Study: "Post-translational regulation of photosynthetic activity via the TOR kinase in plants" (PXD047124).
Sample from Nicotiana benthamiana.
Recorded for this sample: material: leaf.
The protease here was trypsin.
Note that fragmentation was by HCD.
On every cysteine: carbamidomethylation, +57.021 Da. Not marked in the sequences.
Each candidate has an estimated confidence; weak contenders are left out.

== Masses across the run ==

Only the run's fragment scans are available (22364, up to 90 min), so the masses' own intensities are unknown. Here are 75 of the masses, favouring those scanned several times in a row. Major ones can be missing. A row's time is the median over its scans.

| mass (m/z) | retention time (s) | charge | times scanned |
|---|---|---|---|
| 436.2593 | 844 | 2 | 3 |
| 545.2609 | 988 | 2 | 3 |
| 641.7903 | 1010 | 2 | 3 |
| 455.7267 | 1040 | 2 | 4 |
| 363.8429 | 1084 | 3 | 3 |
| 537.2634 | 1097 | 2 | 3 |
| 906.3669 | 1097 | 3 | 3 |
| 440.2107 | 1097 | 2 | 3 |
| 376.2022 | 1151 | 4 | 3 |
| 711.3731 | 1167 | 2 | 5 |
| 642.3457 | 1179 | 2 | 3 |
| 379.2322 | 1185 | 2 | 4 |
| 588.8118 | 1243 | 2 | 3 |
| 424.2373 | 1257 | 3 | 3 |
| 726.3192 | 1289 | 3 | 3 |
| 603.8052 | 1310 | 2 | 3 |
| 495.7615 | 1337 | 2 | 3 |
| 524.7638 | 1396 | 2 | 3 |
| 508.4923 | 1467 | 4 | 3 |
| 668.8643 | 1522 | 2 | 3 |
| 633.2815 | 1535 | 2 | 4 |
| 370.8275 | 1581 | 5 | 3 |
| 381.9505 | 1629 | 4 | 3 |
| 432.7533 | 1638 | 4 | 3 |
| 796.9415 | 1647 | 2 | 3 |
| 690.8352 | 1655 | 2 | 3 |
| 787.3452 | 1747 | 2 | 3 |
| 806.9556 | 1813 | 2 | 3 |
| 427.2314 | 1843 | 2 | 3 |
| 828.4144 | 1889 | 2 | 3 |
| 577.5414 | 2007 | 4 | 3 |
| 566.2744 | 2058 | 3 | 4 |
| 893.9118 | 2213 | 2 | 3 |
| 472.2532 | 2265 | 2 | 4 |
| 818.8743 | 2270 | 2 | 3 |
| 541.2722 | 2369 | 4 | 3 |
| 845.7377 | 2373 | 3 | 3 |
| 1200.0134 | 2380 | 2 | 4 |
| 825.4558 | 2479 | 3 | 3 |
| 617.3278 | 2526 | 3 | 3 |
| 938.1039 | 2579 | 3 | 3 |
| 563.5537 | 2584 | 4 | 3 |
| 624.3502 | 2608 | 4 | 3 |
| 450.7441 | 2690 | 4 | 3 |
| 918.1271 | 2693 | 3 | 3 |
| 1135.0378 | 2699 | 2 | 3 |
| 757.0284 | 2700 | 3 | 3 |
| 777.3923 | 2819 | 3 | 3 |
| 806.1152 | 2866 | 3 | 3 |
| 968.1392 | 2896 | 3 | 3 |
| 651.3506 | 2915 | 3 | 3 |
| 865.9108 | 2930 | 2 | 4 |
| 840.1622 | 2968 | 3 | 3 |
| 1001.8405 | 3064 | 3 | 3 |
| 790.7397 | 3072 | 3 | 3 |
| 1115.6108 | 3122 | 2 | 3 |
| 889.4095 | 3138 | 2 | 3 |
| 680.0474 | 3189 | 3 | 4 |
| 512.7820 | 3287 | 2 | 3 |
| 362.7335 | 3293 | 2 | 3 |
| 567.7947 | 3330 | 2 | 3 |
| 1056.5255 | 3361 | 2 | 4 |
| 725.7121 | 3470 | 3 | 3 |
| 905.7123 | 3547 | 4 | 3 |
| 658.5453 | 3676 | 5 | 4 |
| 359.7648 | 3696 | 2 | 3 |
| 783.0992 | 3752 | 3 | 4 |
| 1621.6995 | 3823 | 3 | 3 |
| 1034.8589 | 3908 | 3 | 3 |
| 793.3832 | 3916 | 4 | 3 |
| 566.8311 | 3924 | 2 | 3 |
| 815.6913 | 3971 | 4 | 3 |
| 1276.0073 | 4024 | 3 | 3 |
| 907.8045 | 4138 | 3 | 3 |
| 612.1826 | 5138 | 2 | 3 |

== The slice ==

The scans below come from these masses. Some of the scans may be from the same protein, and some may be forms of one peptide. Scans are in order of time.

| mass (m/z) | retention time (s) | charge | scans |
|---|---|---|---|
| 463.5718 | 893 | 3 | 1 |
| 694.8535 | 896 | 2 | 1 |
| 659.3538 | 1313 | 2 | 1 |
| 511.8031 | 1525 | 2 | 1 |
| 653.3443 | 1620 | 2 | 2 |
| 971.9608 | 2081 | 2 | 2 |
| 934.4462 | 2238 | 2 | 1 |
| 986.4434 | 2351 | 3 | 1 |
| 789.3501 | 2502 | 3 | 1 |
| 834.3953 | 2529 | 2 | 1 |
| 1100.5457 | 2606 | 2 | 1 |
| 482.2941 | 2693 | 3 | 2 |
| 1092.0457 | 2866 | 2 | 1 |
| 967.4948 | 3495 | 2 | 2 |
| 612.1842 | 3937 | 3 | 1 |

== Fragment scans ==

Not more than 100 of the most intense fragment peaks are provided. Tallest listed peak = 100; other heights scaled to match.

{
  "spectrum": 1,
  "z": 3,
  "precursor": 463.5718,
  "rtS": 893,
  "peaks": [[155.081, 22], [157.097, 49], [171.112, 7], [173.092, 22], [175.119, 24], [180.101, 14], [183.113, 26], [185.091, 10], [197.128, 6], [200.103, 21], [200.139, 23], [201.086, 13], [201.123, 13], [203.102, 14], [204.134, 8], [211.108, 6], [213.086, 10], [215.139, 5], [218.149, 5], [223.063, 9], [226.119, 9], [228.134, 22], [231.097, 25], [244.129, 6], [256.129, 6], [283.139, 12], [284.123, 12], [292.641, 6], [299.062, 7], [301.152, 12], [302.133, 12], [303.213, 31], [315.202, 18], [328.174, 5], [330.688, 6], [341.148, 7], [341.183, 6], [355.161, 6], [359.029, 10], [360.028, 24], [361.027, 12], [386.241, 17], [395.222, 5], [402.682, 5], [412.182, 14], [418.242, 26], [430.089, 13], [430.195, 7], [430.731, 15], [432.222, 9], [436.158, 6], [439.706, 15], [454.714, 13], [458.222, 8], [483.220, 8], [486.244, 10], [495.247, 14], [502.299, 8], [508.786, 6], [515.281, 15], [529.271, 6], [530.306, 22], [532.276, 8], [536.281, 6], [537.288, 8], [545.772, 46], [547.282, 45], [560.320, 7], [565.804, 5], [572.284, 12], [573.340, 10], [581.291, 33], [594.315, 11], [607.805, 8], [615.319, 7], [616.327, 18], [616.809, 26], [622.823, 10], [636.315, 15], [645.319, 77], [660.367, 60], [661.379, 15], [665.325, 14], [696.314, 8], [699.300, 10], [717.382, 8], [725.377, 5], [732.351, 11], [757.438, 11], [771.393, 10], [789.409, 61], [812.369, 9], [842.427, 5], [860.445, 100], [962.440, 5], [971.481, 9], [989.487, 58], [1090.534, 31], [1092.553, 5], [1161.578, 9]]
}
Matched peaks:
y2 +RK: 303.21
y3 +D: 418.24
y4 +E: 547.28
y5 +L: 660.37
y5++: 330.69
y6 +E: 789.41
y7 +A: 860.45
y7++: 430.73
y8 +E: 989.49
y8++: 495.25
y9 +T: 1090.53
y9++: 545.77
y10 +A: 1161.58
y10++: 581.29
y11++ +A: 616.81
y12++ +G: 645.32
b2 +VG: 157.10
b3 +A: 228.13
b9: 842.43
y4-H2O: 529.27
y6-H2O: 771.39
y8-H2O++: 486.24
y10-H2O++: 572.28
y11-H2O++: 607.81
y12-H2O++: 636.32
a3: 200.14
int. AT-H2O: 155.08
int. AT: 173.09
int. GAA: 200.10
int. EA: 201.09
int. TE-CO: 203.10
int. TE-H2O: 213.09
int. AAT-H2O: 226.12
int. TE: 231.10
int. AAT: 244.13
int. ATE-H2O: 284.12
int. GAAT: 301.15
int. ATE: 302.13
Putative peptide: VGAATEAELEDRK (prob. 99%)
Source protein: RuBisCO large subunit-binding protein subunit alpha (LOC104245920, A0A1U7YDA0, Nicotiana sylvestris)

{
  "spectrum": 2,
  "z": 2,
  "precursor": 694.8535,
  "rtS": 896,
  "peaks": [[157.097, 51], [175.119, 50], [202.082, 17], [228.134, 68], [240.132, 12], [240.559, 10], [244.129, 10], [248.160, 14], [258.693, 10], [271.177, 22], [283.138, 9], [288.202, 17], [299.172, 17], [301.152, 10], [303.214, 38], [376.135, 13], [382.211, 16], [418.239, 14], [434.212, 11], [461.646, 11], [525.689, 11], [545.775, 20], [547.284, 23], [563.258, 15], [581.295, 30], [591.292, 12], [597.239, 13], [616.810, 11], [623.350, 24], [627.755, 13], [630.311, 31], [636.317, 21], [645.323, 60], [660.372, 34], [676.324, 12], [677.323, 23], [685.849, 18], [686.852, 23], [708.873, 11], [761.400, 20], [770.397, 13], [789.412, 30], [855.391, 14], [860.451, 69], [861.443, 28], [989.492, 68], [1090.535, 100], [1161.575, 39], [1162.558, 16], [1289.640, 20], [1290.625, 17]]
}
Same neutral mass as scan 1, in a different charge state and at about the same time. Recurring here: that scan's y7, y8, y9, y9++, y10, y10++, y11++ and y12++.
Matched peaks:
y2 +RK: 303.21
y3 +D: 418.24
y4 +E: 547.28
y5 +L: 660.37
y6 +E: 789.41
y7 +A: 860.45
y8 +E: 989.49
y9 +T: 1090.54
y9++: 545.78
y10 +A: 1161.58
y10++: 581.30
y11++ +A: 616.81
y12 +G: 1289.64
y12++: 645.32
b2 +VG: 157.10
b3 +A: 228.13
b4 +A: 299.17
y12-H2O++: 636.32
b5-H2O: 382.21
a4: 271.18
prec-H2O++: 685.85
int. AAT: 244.13
int. GAAT: 301.15
Putative peptide: VGAATEAELEDRK (prob. 99%)
Source protein: RuBisCO large subunit-binding protein subunit alpha (LOC104245920, A0A1U7YDA0, Nicotiana sylvestris)

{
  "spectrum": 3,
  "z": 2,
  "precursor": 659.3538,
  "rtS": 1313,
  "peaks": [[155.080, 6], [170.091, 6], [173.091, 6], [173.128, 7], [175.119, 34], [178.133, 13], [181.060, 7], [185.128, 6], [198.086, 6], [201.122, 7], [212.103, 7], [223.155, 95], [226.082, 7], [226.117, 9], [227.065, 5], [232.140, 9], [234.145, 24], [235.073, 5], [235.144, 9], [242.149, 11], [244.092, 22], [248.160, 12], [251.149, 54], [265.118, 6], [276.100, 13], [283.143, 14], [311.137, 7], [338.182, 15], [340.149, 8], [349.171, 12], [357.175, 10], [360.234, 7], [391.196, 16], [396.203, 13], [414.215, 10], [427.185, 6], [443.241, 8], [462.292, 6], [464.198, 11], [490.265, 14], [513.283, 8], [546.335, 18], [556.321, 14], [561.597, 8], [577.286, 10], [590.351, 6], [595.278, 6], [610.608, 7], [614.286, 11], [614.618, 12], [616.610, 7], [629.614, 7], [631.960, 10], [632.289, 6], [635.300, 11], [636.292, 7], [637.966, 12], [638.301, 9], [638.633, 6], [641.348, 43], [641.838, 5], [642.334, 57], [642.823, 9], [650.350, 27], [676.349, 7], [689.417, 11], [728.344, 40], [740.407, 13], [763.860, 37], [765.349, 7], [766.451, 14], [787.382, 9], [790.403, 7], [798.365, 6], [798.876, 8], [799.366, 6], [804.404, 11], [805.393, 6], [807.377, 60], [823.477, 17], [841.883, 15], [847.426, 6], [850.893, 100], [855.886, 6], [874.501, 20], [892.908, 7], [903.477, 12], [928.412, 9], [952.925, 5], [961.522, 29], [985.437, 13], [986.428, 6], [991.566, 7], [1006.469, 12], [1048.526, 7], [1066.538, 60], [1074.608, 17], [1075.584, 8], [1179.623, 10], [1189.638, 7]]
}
Matched peaks:
y2 +TK: 248.16
y4 +TL: 462.29
y5 +Q: 590.35
y6 +V: 689.42
y8 +GQ: 874.50
y9 +S: 961.52
y10 +L: 1074.61
y11 +D: 1189.64
b2 +QD: 244.09
b3 +L: 357.18
b7: 728.34
b2-H2O: 226.08
b2-NH3: 227.07
b3-NH3: 340.15
b4-NH3: 427.19
prec-H2O++: 650.35
Putative peptide: QDLSGQVQTLTK (prob. 99%)
Source protein: Protein FLX-like 3 isoform X1 (LOC104211280, A0A1U7V8N2, Nicotiana sylvestris)

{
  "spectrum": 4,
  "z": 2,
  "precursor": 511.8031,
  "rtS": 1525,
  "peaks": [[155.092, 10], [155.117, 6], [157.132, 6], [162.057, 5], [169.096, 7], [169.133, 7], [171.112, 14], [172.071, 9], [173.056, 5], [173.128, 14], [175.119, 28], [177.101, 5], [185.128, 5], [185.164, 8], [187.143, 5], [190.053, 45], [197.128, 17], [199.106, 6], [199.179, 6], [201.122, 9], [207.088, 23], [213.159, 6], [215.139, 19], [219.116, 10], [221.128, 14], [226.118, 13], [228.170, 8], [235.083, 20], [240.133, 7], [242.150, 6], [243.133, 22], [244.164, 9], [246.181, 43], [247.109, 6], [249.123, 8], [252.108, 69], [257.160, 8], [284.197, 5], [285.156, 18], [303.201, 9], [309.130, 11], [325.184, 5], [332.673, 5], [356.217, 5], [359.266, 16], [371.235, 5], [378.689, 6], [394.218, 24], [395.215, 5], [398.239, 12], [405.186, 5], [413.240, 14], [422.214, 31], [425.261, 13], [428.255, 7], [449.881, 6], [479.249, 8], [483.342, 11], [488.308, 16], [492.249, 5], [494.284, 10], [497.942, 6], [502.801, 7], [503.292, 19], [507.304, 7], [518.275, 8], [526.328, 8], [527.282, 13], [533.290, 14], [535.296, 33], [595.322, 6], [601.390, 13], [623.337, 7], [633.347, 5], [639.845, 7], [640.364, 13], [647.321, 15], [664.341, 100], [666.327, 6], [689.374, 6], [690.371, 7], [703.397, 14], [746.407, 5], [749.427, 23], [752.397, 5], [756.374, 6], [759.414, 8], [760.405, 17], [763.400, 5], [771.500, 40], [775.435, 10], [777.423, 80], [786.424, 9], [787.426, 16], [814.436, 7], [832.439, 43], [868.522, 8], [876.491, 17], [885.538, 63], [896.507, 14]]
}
Matched peaks:
y2 +VK: 246.18
y3 +L: 359.27
y4 +E: 488.31
y7 +LVA: 771.50
y8 +N: 885.54
b2 +HN: 252.11
b5 +LVA: 535.30
b6 +E: 664.34
b6++: 332.67
b7 +L: 777.42
b8 +V: 876.49
y2-H2O: 228.17
b2-NH3: 235.08
b5-NH3: 518.28
b7-H2O: 759.41
a5: 507.30
a7: 749.43
prec-H2O++: 502.80
prec-NH3++: 503.29
int. VA: 171.11
int. LV-CO: 185.16
int. LV: 213.16
int. EL-CO: 215.14
int. EL: 243.13
int. LVA: 284.20
int. NLVA: 398.24
int. LVAE: 413.24
Putative peptide: HNLVAELVK (prob. 98%)
Source protein: Uncharacterized protein LOC104236322 isoform X1 (LOC104236322, A0A1U7XCD5, Nicotiana sylvestris)

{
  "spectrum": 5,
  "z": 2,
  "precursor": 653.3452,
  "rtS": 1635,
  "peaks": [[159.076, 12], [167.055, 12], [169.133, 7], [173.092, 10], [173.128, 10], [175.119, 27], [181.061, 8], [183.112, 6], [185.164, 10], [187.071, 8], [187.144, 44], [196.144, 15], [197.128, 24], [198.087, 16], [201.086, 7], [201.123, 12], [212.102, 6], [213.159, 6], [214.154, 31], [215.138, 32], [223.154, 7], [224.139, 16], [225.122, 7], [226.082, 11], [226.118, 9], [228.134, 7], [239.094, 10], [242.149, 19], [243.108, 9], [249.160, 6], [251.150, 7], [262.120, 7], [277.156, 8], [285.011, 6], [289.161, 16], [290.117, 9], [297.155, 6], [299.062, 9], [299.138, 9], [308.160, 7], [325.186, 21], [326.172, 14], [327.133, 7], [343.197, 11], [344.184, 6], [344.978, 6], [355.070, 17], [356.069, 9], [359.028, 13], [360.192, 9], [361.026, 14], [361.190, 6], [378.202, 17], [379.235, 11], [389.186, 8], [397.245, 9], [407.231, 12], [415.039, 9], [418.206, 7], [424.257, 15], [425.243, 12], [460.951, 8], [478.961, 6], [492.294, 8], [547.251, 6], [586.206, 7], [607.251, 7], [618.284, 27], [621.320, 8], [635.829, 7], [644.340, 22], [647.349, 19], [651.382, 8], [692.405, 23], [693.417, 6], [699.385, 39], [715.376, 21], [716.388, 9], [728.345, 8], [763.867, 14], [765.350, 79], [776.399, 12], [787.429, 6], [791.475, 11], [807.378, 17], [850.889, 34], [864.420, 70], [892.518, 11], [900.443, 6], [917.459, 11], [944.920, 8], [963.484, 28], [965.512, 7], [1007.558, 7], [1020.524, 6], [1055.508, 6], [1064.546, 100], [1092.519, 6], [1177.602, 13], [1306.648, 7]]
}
Matched peaks:
y1 +R: 175.12
y2 +N: 289.16
y3 +E: 418.21
y4 +E: 547.25
y5 +A: 618.28
y6 +F: 765.35
y7 +V: 864.42
y8 +V: 963.48
y9 +T: 1064.55
b2 +QL: 242.15
b3 +T: 343.20
b2-H2O: 224.14
b2-NH3: 225.12
b3-H2O: 325.19
b3-NH3: 326.17
b4-H2O: 424.26
b4-NH3: 425.24
a2: 214.15
prec-H2O++: 644.34
Putative peptide: QLTVVFAEENR (prob. 99%)
Source protein: Serine/arginine-rich SC35-like splicing factor SCL33 (LOC104227823, A0A1U7WII2, Nicotiana sylvestris)

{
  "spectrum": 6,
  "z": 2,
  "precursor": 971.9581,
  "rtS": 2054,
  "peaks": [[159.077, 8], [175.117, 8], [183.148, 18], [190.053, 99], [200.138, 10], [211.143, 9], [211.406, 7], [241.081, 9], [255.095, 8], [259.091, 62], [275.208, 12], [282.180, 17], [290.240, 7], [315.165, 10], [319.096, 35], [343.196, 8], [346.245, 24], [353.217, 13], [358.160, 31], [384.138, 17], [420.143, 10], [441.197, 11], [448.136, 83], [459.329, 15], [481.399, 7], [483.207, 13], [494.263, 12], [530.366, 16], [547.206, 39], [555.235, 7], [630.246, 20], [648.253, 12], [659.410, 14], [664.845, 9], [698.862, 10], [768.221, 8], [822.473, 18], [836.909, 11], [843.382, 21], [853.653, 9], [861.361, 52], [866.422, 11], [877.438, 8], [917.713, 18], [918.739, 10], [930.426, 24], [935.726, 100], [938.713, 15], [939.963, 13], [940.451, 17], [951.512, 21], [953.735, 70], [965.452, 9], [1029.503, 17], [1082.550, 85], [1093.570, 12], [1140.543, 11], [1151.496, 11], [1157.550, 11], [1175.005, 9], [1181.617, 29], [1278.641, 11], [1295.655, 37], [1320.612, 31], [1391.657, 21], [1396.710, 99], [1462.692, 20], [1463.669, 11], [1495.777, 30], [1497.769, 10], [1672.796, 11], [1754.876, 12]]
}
Matched peaks:
y2 +KK: 275.21
y3 +A: 346.25
y4 +I: 459.33
y5 +A: 530.37
y6 +E: 659.41
y7 +Y: 822.47
y8 +E: 951.51
y9 +M: 1082.55
y10 +V: 1181.62
y11 +N: 1295.66
y12 +T: 1396.71
y12++: 698.86
y13 +V: 1495.78
y15++ +EE: 877.44
b1 +[Acetyl]-M[Oxidation]: 190.05
b2 +E: 319.10
b3 +E: 448.14
b4 +V: 547.21
b5 +T: 648.25
b7 +NV: 861.36
y11-NH3: 1278.64
b2-CH4SO: 255.10
b3-CH4SO: 384.14
b4-CH4SO: 483.21
b5-H2O: 630.25
a3: 420.14
prec-CH4SO++: 939.96
int. AK: 200.14
int. EE-H2O: 241.08
int. EE: 259.09
int. VTN: 315.17
int. EEV: 358.16
Putative peptide: [Acetyl]-M[Oxidation]EEVTNVMEYEAIAKK (prob. 99%)
Source protein: (S)-2-hydroxy-acid oxidase (LOC104245167, A0A1U7YAR6, Nicotiana sylvestris)

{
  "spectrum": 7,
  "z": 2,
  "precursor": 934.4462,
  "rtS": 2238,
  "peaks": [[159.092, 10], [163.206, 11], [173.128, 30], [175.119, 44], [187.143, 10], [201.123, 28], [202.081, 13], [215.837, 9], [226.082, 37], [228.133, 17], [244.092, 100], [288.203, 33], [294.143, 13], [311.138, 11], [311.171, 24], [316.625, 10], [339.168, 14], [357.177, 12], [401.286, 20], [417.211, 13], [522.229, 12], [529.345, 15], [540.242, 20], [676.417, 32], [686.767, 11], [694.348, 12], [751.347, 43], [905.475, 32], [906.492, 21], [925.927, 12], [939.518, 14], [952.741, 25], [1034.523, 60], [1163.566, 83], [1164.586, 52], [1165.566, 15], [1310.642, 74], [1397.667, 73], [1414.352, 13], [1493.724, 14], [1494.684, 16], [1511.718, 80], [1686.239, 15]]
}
Matched peaks:
y1 +R: 175.12
y2 +L: 288.20
y3 +I: 401.29
y4 +Q: 529.35
y5 +F: 676.42
y7 +ND: 905.48
y8 +E: 1034.52
y9 +E: 1163.57
y10 +F: 1310.64
y11 +S: 1397.67
y12 +N: 1511.72
b2 +EN: 244.09
b3 +I: 357.18
y12-NH3: 1494.68
b2-H2O: 226.08
b3-H2O: 339.17
b5-H2O: 540.24
prec-NH3++: 925.93
int. NS: 202.08
int. NI: 228.13
Putative peptide: ENINSFEENDFQILR (prob. 99%)
Source protein: V-type proton ATPase subunit H (LOC104239628, A0A1U7XNY3, Nicotiana sylvestris)

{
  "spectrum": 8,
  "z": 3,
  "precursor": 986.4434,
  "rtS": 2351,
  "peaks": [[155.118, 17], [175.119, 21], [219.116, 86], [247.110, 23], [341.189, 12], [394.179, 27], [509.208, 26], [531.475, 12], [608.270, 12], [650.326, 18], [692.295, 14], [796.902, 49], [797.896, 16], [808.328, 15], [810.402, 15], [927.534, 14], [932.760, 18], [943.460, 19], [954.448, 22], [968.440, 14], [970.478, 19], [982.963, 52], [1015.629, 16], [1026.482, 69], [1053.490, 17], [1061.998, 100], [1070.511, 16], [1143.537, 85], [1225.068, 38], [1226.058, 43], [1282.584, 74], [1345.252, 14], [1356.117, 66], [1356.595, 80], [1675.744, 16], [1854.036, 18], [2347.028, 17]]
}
Matched peaks:
y1 +R: 175.12
y13++: 796.90
y16++ +AED: 954.45
y17++ +G: 982.96
y18++ +S: 1026.48
y19++ +A: 1062.00
y20++ +Y: 1143.54
y21++ +Y: 1225.07
y22++ +D: 1282.58
y23++ +F: 1356.12
b2 +M[Oxidation]V: 247.11
b3 +F: 394.18
b4 +D: 509.21
y19-NH3++: 1053.49
b5-CH4SO: 608.27
b20-NH3: 2347.03
a2: 219.12
Putative peptide: M[Oxidation]VFDYYASGAEDQWTLAENRNAFSR (prob. 90%)
Source protein: (S)-2-hydroxy-acid oxidase (LOC104245167, A0A1U7YAR6, Nicotiana sylvestris)

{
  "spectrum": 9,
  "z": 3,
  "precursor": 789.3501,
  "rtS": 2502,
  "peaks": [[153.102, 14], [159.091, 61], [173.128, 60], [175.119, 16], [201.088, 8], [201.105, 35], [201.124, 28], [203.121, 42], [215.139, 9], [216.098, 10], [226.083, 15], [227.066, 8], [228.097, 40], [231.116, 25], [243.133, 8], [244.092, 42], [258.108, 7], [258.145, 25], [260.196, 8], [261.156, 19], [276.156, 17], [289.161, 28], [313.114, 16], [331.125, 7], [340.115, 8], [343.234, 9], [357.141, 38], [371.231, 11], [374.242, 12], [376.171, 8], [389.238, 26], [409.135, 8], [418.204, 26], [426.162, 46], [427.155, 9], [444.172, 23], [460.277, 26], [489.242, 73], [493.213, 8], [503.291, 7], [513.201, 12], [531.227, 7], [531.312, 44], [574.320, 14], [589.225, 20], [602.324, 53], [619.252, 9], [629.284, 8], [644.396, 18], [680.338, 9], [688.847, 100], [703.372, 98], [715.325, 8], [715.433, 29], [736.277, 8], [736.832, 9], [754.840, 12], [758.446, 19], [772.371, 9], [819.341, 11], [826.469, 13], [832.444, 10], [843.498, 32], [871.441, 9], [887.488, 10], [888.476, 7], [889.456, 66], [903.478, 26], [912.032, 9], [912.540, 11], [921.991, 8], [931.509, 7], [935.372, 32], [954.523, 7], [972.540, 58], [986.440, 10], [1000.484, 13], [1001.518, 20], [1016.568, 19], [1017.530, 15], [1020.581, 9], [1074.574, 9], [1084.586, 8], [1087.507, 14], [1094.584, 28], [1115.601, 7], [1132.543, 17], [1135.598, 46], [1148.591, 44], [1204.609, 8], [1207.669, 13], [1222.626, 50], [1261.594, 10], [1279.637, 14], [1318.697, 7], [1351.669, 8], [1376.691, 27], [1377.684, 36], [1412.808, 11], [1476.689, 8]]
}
Matched peaks:
y1 +R: 175.12
y2 +N: 289.16
y3 +E: 418.20
y4 +A: 489.24
y5 +L: 602.32
y6 +T: 703.37
y7 +W: 889.46
y9 +DQ: 1132.54
y10 +E: 1261.59
y13 +SGA: 1476.69
b2 +MV: 231.12
b4 +FD: 493.21
b6 +YY: 819.34
y7-H2O: 871.44
y8-NH3: 1000.48
a2: 203.12
int. ASG: 216.10
int. GAE: 258.11
int. AEDQ: 444.17
int. DYYA: 513.20
imm W: 159.09
Putative peptide: MVFDYYASGAEDQWTLAENR (prob. 99%)
Source protein: (S)-2-hydroxy-acid oxidase (LOC104245167, A0A1U7YAR6, Nicotiana sylvestris)

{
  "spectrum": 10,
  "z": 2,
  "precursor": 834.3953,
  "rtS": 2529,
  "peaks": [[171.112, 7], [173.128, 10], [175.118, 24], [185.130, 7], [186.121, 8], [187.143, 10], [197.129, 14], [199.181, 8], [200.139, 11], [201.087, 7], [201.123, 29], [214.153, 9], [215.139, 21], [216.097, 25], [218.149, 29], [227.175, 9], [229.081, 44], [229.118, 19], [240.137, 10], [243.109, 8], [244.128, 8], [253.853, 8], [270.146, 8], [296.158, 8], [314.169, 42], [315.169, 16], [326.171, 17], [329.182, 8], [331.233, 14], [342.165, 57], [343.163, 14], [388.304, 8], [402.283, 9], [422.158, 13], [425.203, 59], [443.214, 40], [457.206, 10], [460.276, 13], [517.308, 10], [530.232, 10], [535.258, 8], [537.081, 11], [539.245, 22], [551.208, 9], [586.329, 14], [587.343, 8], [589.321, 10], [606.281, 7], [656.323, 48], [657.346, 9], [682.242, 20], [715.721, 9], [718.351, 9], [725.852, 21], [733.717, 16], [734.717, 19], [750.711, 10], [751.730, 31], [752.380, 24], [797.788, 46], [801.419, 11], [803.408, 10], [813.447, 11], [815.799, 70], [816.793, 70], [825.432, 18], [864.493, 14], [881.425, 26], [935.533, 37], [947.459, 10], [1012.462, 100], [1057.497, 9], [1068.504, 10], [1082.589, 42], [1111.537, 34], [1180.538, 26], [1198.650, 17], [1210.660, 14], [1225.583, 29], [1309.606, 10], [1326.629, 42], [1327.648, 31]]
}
Matched peaks:
y2 +AK: 218.15
y3 +I: 331.23
y4 +E: 460.28
y5 +E: 589.32
y6 +Y: 752.38
y7 +E: 881.43
y8 +M: 1012.46
y9 +V: 1111.54
y10 +N: 1225.58
y11 +T: 1326.63
b2 +[Acetyl]-GE: 229.08
b3 +I: 342.17
b4 +T: 443.21
b6 +NV: 656.32
y2-H2O: 200.14
y2-NH3: 201.12
y11-NH3: 1309.61
b4-H2O: 425.20
b5-H2O: 539.25
a2: 201.09
a3: 314.17
int. IA: 185.13
int. IT-CO: 187.14
int. IT-H2O: 197.13
int. IT: 215.14
int. TN: 216.10
int. ITN: 329.18
int. EYE: 422.16
Putative peptide: [Acetyl]-GEITNVMEYEEIAK (prob. 99%)
Source protein: a variant or close relative of (S)-2-hydroxy-acid oxidase (LOC104245167, A0A1U7YAR6, Nicotiana sylvestris)

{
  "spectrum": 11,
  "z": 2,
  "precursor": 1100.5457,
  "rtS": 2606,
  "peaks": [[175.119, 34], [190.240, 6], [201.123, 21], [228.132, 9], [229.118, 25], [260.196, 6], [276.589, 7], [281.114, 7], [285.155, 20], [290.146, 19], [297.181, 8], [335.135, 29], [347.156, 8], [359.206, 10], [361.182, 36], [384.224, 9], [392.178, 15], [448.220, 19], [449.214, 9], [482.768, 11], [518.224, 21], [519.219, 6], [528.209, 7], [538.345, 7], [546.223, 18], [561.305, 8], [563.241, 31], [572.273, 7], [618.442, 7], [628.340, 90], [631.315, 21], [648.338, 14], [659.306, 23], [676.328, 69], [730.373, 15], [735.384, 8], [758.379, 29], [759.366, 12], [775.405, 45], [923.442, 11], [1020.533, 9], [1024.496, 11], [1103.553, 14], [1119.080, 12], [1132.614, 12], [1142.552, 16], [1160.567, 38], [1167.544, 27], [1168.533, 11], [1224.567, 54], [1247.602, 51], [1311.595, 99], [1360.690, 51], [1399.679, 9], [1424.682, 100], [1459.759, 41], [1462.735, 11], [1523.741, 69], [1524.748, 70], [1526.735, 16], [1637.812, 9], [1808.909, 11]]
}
Matched peaks:
y1 +R: 175.12
y2 +D: 290.15
y3 +A: 361.18
y6 +PGI: 628.34
y11: 1167.54
y12 +G: 1224.57
y13 +S: 1311.60
y15 +VL: 1523.74
b2 +DL: 229.12
b3 +Y: 392.18
b5 +GN: 563.24
b6 +I: 676.33
b14: 1424.68
y12-CH4SO: 1160.57
y13-CH4SO: 1247.60
y14-CH4SO: 1360.69
y15-CH4SO: 1459.76
b5-NH3: 546.22
b6-NH3: 659.31
a2: 201.12
a6: 648.34
int. NI: 228.13
int. GNI: 285.16
int. YGN: 335.14
int. GNIV: 384.22
int. LYGN: 448.22
y15 isotope: 1524.75
Putative peptide: DLYGNIVLSGGSTM[Oxidation]FPGIADR with an M+1 precursor (prob. 75%); or DLYGNIVLSGGSTMYPGIADR with an M+1 precursor (prob. 15%)
Different peptides fit this precursor.
Source protein: Actin-7 (LOC104212710, A0A1U7V1U6, Nicotiana sylvestris), if the peptide is right

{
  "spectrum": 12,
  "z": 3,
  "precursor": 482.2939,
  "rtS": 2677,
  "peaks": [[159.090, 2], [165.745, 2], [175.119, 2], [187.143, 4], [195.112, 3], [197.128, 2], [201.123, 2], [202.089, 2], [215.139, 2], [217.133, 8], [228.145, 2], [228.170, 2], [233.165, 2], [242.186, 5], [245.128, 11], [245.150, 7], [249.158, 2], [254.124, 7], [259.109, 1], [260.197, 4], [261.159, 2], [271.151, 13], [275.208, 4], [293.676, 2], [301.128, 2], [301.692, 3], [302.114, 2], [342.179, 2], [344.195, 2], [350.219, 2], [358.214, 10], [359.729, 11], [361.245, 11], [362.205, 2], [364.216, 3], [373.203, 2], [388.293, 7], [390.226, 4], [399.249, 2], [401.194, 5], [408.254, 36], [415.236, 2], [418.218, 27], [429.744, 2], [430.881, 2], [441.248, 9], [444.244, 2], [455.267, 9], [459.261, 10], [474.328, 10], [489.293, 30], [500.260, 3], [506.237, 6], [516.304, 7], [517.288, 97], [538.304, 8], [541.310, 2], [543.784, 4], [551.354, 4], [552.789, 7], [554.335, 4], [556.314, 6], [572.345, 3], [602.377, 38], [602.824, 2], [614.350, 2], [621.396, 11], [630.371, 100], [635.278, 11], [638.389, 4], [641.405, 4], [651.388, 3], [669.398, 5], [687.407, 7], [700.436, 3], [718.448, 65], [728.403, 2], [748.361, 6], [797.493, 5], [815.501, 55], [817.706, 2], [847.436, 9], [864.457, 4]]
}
Matched peaks:
y2 +LK: 260.20
y3 +T: 361.25
y4 +L: 474.33
y5 +F: 621.40
y6 +P: 718.45
y6++: 359.73
y7 +P: 815.50
y7++: 408.25
b2 +NR: 271.15
b3 +F: 418.22
b4 +V: 517.29
b5 +L: 630.37
b6++ +P: 364.22
y2-H2O: 242.19
y6-H2O: 700.44
y7-H2O: 797.49
y7-H2O++: 399.25
b2-NH3: 254.12
b3-NH3: 401.19
b4-NH3: 500.26
a3: 390.23
a4: 489.29
a5: 602.38
int. LT-CO: 187.14
int. PP: 195.11
int. LT-H2O: 197.13
int. LT: 215.14
int. PF-CO: 217.13
int. FL-CO: 233.17
int. PF: 245.13
int. FL: 261.16
int. PPF: 342.18
int. FLT-H2O: 344.20
int. PFL: 358.21
int. FLT: 362.21
int. LPPF: 455.27
int. PFLT: 459.26
int. PPFLT: 556.31
int. PFLTL: 572.35
int. PPFLTL: 669.40
Putative peptide: NRFVLPPFLTLK (prob. 99%)
Source protein: (S)-2-hydroxy-acid oxidase (LOC104245167, A0A1U7YAR6, Nicotiana sylvestris)

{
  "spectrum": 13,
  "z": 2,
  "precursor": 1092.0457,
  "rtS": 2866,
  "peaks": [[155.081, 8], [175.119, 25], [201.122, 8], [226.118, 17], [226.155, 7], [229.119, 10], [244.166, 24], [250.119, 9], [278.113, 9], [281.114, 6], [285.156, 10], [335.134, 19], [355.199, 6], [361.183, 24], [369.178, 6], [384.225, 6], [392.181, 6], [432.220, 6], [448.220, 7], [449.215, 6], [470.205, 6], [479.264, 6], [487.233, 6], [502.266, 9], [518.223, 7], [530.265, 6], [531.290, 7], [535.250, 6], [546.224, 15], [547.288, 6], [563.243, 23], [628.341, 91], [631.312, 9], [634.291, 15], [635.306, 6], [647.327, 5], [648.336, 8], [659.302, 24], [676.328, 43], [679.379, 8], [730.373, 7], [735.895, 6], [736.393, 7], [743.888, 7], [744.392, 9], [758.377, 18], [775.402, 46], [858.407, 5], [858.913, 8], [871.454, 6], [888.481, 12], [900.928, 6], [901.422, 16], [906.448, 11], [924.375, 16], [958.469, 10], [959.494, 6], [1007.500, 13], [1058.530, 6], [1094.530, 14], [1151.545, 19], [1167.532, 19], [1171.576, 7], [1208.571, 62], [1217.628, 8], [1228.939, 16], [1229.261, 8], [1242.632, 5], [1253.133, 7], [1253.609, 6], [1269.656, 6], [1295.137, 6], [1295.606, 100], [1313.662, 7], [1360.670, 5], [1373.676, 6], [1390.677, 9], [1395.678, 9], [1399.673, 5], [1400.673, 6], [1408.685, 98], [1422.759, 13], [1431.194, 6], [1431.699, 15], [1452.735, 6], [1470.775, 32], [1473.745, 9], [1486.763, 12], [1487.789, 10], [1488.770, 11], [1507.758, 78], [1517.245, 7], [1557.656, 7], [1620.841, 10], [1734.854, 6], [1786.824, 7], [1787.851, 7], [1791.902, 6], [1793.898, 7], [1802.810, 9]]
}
Matched peaks:
y1 +R: 175.12
y3 +AD: 361.18
y5 +GI: 531.29
y6 +P: 628.34
y8 +MF: 906.45
y9 +T: 1007.50
y10 +S: 1094.53
y11 +G: 1151.55
y12 +G: 1208.57
y13 +S: 1295.61
y15 +VL: 1507.76
y16 +I: 1620.84
y18 +GN: 1791.90
b2 +DL: 229.12
b3 +Y: 392.18
b5 +GN: 563.24
b6 +I: 676.33
b7 +V: 775.40
b8 +L: 888.48
b14: 1408.69
b5-NH3: 546.22
b6-NH3: 659.30
b7-NH3: 758.38
b8-NH3: 871.45
b14-H2O: 1390.68
a2: 201.12
a5: 535.25
a6: 648.34
int. PG: 155.08
int. GNI: 285.16
int. YGN: 335.13
int. GNIV: 384.23
int. LYGN: 448.22
Putative peptide: DLYGNIVLSGGSTMFPGIADR (prob. 99%)
Source protein: Actin-7 (LOC104212710, A0A1U7V1U6, Nicotiana sylvestris)

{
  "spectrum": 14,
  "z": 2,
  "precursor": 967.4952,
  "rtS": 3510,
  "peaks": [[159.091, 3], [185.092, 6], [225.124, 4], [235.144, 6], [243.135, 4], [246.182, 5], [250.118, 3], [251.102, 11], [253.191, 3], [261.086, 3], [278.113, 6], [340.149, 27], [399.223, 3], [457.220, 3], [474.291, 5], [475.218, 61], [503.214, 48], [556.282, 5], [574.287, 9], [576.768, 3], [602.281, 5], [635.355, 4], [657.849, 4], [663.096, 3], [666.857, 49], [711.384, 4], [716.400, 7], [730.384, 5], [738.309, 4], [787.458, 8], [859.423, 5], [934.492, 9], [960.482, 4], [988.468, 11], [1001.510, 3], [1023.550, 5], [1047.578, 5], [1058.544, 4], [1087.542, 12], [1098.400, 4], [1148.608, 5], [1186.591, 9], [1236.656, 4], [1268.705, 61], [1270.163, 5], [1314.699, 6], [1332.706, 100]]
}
Matched peaks:
y2 +VK: 246.18
y4 +EV: 474.29
y7 +ALE: 787.46
y8 +M[Oxidation]: 934.49
y9 +I: 1047.58
y12 +PST: 1332.71
y12++: 666.86
y13++ +V: 716.40
b2 +[Gln->pyro-Glu]-QL: 225.12
b3 +D: 340.15
b4 +Y: 503.21
b5 +V: 602.28
y12-CH4SO: 1268.71
y12-H2O: 1314.70
y12-H2O++: 657.85
a4: 475.22
a5: 574.29
int. PS: 185.09
int. LE: 243.14
int. PSTI: 399.22
Putative peptide: [Gln->pyro-Glu]-QLDYVPSTIM[Oxidation]ALEEVVK (prob. 99%)
Source protein: (S)-2-hydroxy-acid oxidase (LOC104245167, A0A1U7YAR6, Nicotiana sylvestris)

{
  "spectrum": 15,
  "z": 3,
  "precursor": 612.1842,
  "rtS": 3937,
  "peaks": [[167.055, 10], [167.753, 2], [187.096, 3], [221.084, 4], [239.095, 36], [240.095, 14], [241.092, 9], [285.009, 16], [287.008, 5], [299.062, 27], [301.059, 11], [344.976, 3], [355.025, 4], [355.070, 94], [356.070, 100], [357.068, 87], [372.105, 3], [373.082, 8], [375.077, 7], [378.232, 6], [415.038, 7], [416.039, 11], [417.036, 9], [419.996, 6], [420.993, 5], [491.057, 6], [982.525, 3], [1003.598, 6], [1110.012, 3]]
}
Matched peaks: -
Putative peptide: unassigned

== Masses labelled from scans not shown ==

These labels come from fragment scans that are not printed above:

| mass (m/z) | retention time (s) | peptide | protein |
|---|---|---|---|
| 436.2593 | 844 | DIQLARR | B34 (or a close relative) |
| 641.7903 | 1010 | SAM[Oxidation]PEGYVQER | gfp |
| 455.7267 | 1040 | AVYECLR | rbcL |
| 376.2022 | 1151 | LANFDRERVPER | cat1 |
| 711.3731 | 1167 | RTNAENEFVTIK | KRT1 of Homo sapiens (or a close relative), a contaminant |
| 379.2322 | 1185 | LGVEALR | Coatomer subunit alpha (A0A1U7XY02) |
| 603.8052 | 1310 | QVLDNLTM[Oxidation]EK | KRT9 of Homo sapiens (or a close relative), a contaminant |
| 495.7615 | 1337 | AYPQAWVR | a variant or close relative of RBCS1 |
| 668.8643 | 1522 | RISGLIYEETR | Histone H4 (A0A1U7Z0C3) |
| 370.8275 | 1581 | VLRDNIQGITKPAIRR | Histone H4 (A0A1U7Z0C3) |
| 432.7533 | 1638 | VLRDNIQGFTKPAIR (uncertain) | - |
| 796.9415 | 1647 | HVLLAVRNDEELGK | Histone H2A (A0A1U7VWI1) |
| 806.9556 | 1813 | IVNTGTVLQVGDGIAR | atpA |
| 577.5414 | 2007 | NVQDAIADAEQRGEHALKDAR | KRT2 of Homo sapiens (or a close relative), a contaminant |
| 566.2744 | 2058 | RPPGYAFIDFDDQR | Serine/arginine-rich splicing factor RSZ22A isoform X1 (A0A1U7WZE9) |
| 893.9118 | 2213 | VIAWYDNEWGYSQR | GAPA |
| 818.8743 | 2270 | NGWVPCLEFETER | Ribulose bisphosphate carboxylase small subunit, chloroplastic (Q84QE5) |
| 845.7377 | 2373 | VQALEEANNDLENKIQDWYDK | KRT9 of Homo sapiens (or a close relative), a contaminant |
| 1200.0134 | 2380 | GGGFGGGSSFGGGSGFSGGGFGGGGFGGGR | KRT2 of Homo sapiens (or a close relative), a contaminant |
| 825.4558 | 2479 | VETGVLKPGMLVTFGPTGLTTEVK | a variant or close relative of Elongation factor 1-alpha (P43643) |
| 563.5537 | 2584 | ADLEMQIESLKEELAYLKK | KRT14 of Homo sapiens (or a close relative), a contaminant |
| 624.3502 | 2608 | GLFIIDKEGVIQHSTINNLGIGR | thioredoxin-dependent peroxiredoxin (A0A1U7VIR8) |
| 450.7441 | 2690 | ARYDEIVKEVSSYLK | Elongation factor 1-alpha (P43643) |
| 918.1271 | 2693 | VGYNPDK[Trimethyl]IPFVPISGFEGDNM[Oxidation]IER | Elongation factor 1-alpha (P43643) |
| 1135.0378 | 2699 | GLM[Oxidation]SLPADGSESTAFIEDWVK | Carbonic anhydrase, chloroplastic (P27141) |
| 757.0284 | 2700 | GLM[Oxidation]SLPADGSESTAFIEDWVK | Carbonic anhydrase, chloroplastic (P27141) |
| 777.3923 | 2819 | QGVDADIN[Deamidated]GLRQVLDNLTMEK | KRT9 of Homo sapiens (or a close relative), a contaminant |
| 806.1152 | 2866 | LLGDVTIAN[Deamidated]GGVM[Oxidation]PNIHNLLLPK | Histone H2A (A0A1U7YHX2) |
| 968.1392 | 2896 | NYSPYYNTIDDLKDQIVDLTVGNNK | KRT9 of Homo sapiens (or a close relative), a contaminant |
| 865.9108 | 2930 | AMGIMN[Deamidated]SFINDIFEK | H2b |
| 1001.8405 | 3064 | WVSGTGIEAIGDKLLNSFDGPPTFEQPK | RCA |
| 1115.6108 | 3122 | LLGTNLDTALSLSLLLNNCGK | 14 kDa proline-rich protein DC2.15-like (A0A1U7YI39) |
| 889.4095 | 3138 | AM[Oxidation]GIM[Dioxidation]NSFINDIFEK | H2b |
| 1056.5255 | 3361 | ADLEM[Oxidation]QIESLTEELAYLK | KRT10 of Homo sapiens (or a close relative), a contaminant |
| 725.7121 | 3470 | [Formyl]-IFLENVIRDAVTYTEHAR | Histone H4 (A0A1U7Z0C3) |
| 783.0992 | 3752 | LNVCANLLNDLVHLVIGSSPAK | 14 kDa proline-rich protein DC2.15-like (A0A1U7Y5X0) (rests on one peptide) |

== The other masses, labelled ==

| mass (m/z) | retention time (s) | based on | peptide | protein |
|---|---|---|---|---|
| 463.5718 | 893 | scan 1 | VGAATEAELEDRK | RuBisCO large subunit-binding protein subunit alpha (A0A1U7YDA0) |
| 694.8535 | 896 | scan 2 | VGAATEAELEDRK | RuBisCO large subunit-binding protein subunit alpha (A0A1U7YDA0) |
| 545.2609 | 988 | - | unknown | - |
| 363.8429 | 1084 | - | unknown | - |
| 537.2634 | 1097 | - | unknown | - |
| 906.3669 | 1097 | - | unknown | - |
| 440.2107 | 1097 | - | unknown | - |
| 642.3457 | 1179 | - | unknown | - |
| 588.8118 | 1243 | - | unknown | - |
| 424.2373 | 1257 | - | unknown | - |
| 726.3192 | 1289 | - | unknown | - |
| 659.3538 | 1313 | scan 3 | QDLSGQVQTLTK | Protein FLX-like 3 isoform X1 (A0A1U7V8N2) |
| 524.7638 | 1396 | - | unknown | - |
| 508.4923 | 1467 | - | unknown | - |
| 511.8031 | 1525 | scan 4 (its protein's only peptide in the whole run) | HNLVAELVK | Uncharacterized protein LOC104236322 isoform X1 (A0A1U7XCD5) (rests on one peptide) |
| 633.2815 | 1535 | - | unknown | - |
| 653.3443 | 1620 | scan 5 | QLTVVFAEENR | Serine/arginine-rich SC35-like splicing factor SCL33 (A0A1U7WII2) |
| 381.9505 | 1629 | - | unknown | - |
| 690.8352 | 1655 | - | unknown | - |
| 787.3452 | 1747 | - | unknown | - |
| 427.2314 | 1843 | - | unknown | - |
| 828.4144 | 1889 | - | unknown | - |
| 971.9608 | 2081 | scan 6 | [Acetyl]-M[Oxidation]EEVTNVMEYEAIAKK | (S)-2-hydroxy-acid oxidase (A0A1U7YAR6) |
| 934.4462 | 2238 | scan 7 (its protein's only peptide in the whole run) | ENINSFEENDFQILR | V-type proton ATPase subunit H (A0A1U7XNY3) (rests on one peptide) |
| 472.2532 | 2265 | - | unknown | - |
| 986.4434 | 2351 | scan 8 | M[Oxidation]VFDYYASGAEDQWTLAENRNAFSR | (S)-2-hydroxy-acid oxidase (A0A1U7YAR6) |
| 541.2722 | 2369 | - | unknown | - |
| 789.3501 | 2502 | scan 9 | MVFDYYASGAEDQWTLAENR | (S)-2-hydroxy-acid oxidase (A0A1U7YAR6) |
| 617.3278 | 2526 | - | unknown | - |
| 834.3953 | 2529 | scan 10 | [Acetyl]-GEITNVMEYEEIAK | a variant or close relative of (S)-2-hydroxy-acid oxidase (A0A1U7YAR6) |
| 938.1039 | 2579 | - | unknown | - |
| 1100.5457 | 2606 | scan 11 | DLYGNIVLSGGSTM[Oxidation]FPGIADR with an M+1 precursor (uncertain) | Actin-7 (A0A1U7V1U6), if the peptide is right |
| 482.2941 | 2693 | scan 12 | NRFVLPPFLTLK | (S)-2-hydroxy-acid oxidase (A0A1U7YAR6) |
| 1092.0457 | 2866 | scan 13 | DLYGNIVLSGGSTMFPGIADR | Actin-7 (A0A1U7V1U6) |
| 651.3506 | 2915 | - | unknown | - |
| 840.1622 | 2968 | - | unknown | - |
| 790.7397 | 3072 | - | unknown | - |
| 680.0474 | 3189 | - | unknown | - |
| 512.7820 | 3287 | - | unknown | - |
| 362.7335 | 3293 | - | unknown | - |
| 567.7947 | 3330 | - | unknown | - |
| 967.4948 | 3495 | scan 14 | [Gln->pyro-Glu]-QLDYVPSTIM[Oxidation]ALEEVVK | (S)-2-hydroxy-acid oxidase (A0A1U7YAR6) |
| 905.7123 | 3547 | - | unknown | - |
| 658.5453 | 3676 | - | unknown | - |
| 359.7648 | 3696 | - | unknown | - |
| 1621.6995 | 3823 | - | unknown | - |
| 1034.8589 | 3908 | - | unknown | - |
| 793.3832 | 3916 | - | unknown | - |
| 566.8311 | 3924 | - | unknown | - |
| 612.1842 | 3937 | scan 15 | unknown | - |
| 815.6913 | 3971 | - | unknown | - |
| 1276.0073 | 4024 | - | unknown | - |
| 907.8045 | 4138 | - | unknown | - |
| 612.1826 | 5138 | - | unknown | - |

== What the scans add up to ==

- Scans 6, 8, 9, 10, 12 and 14: 6 peptides of (S)-2-hydroxy-acid oxidase (LOC104245167, A0A1U7YAR6, Nicotiana sylvestris) or of its close relatives.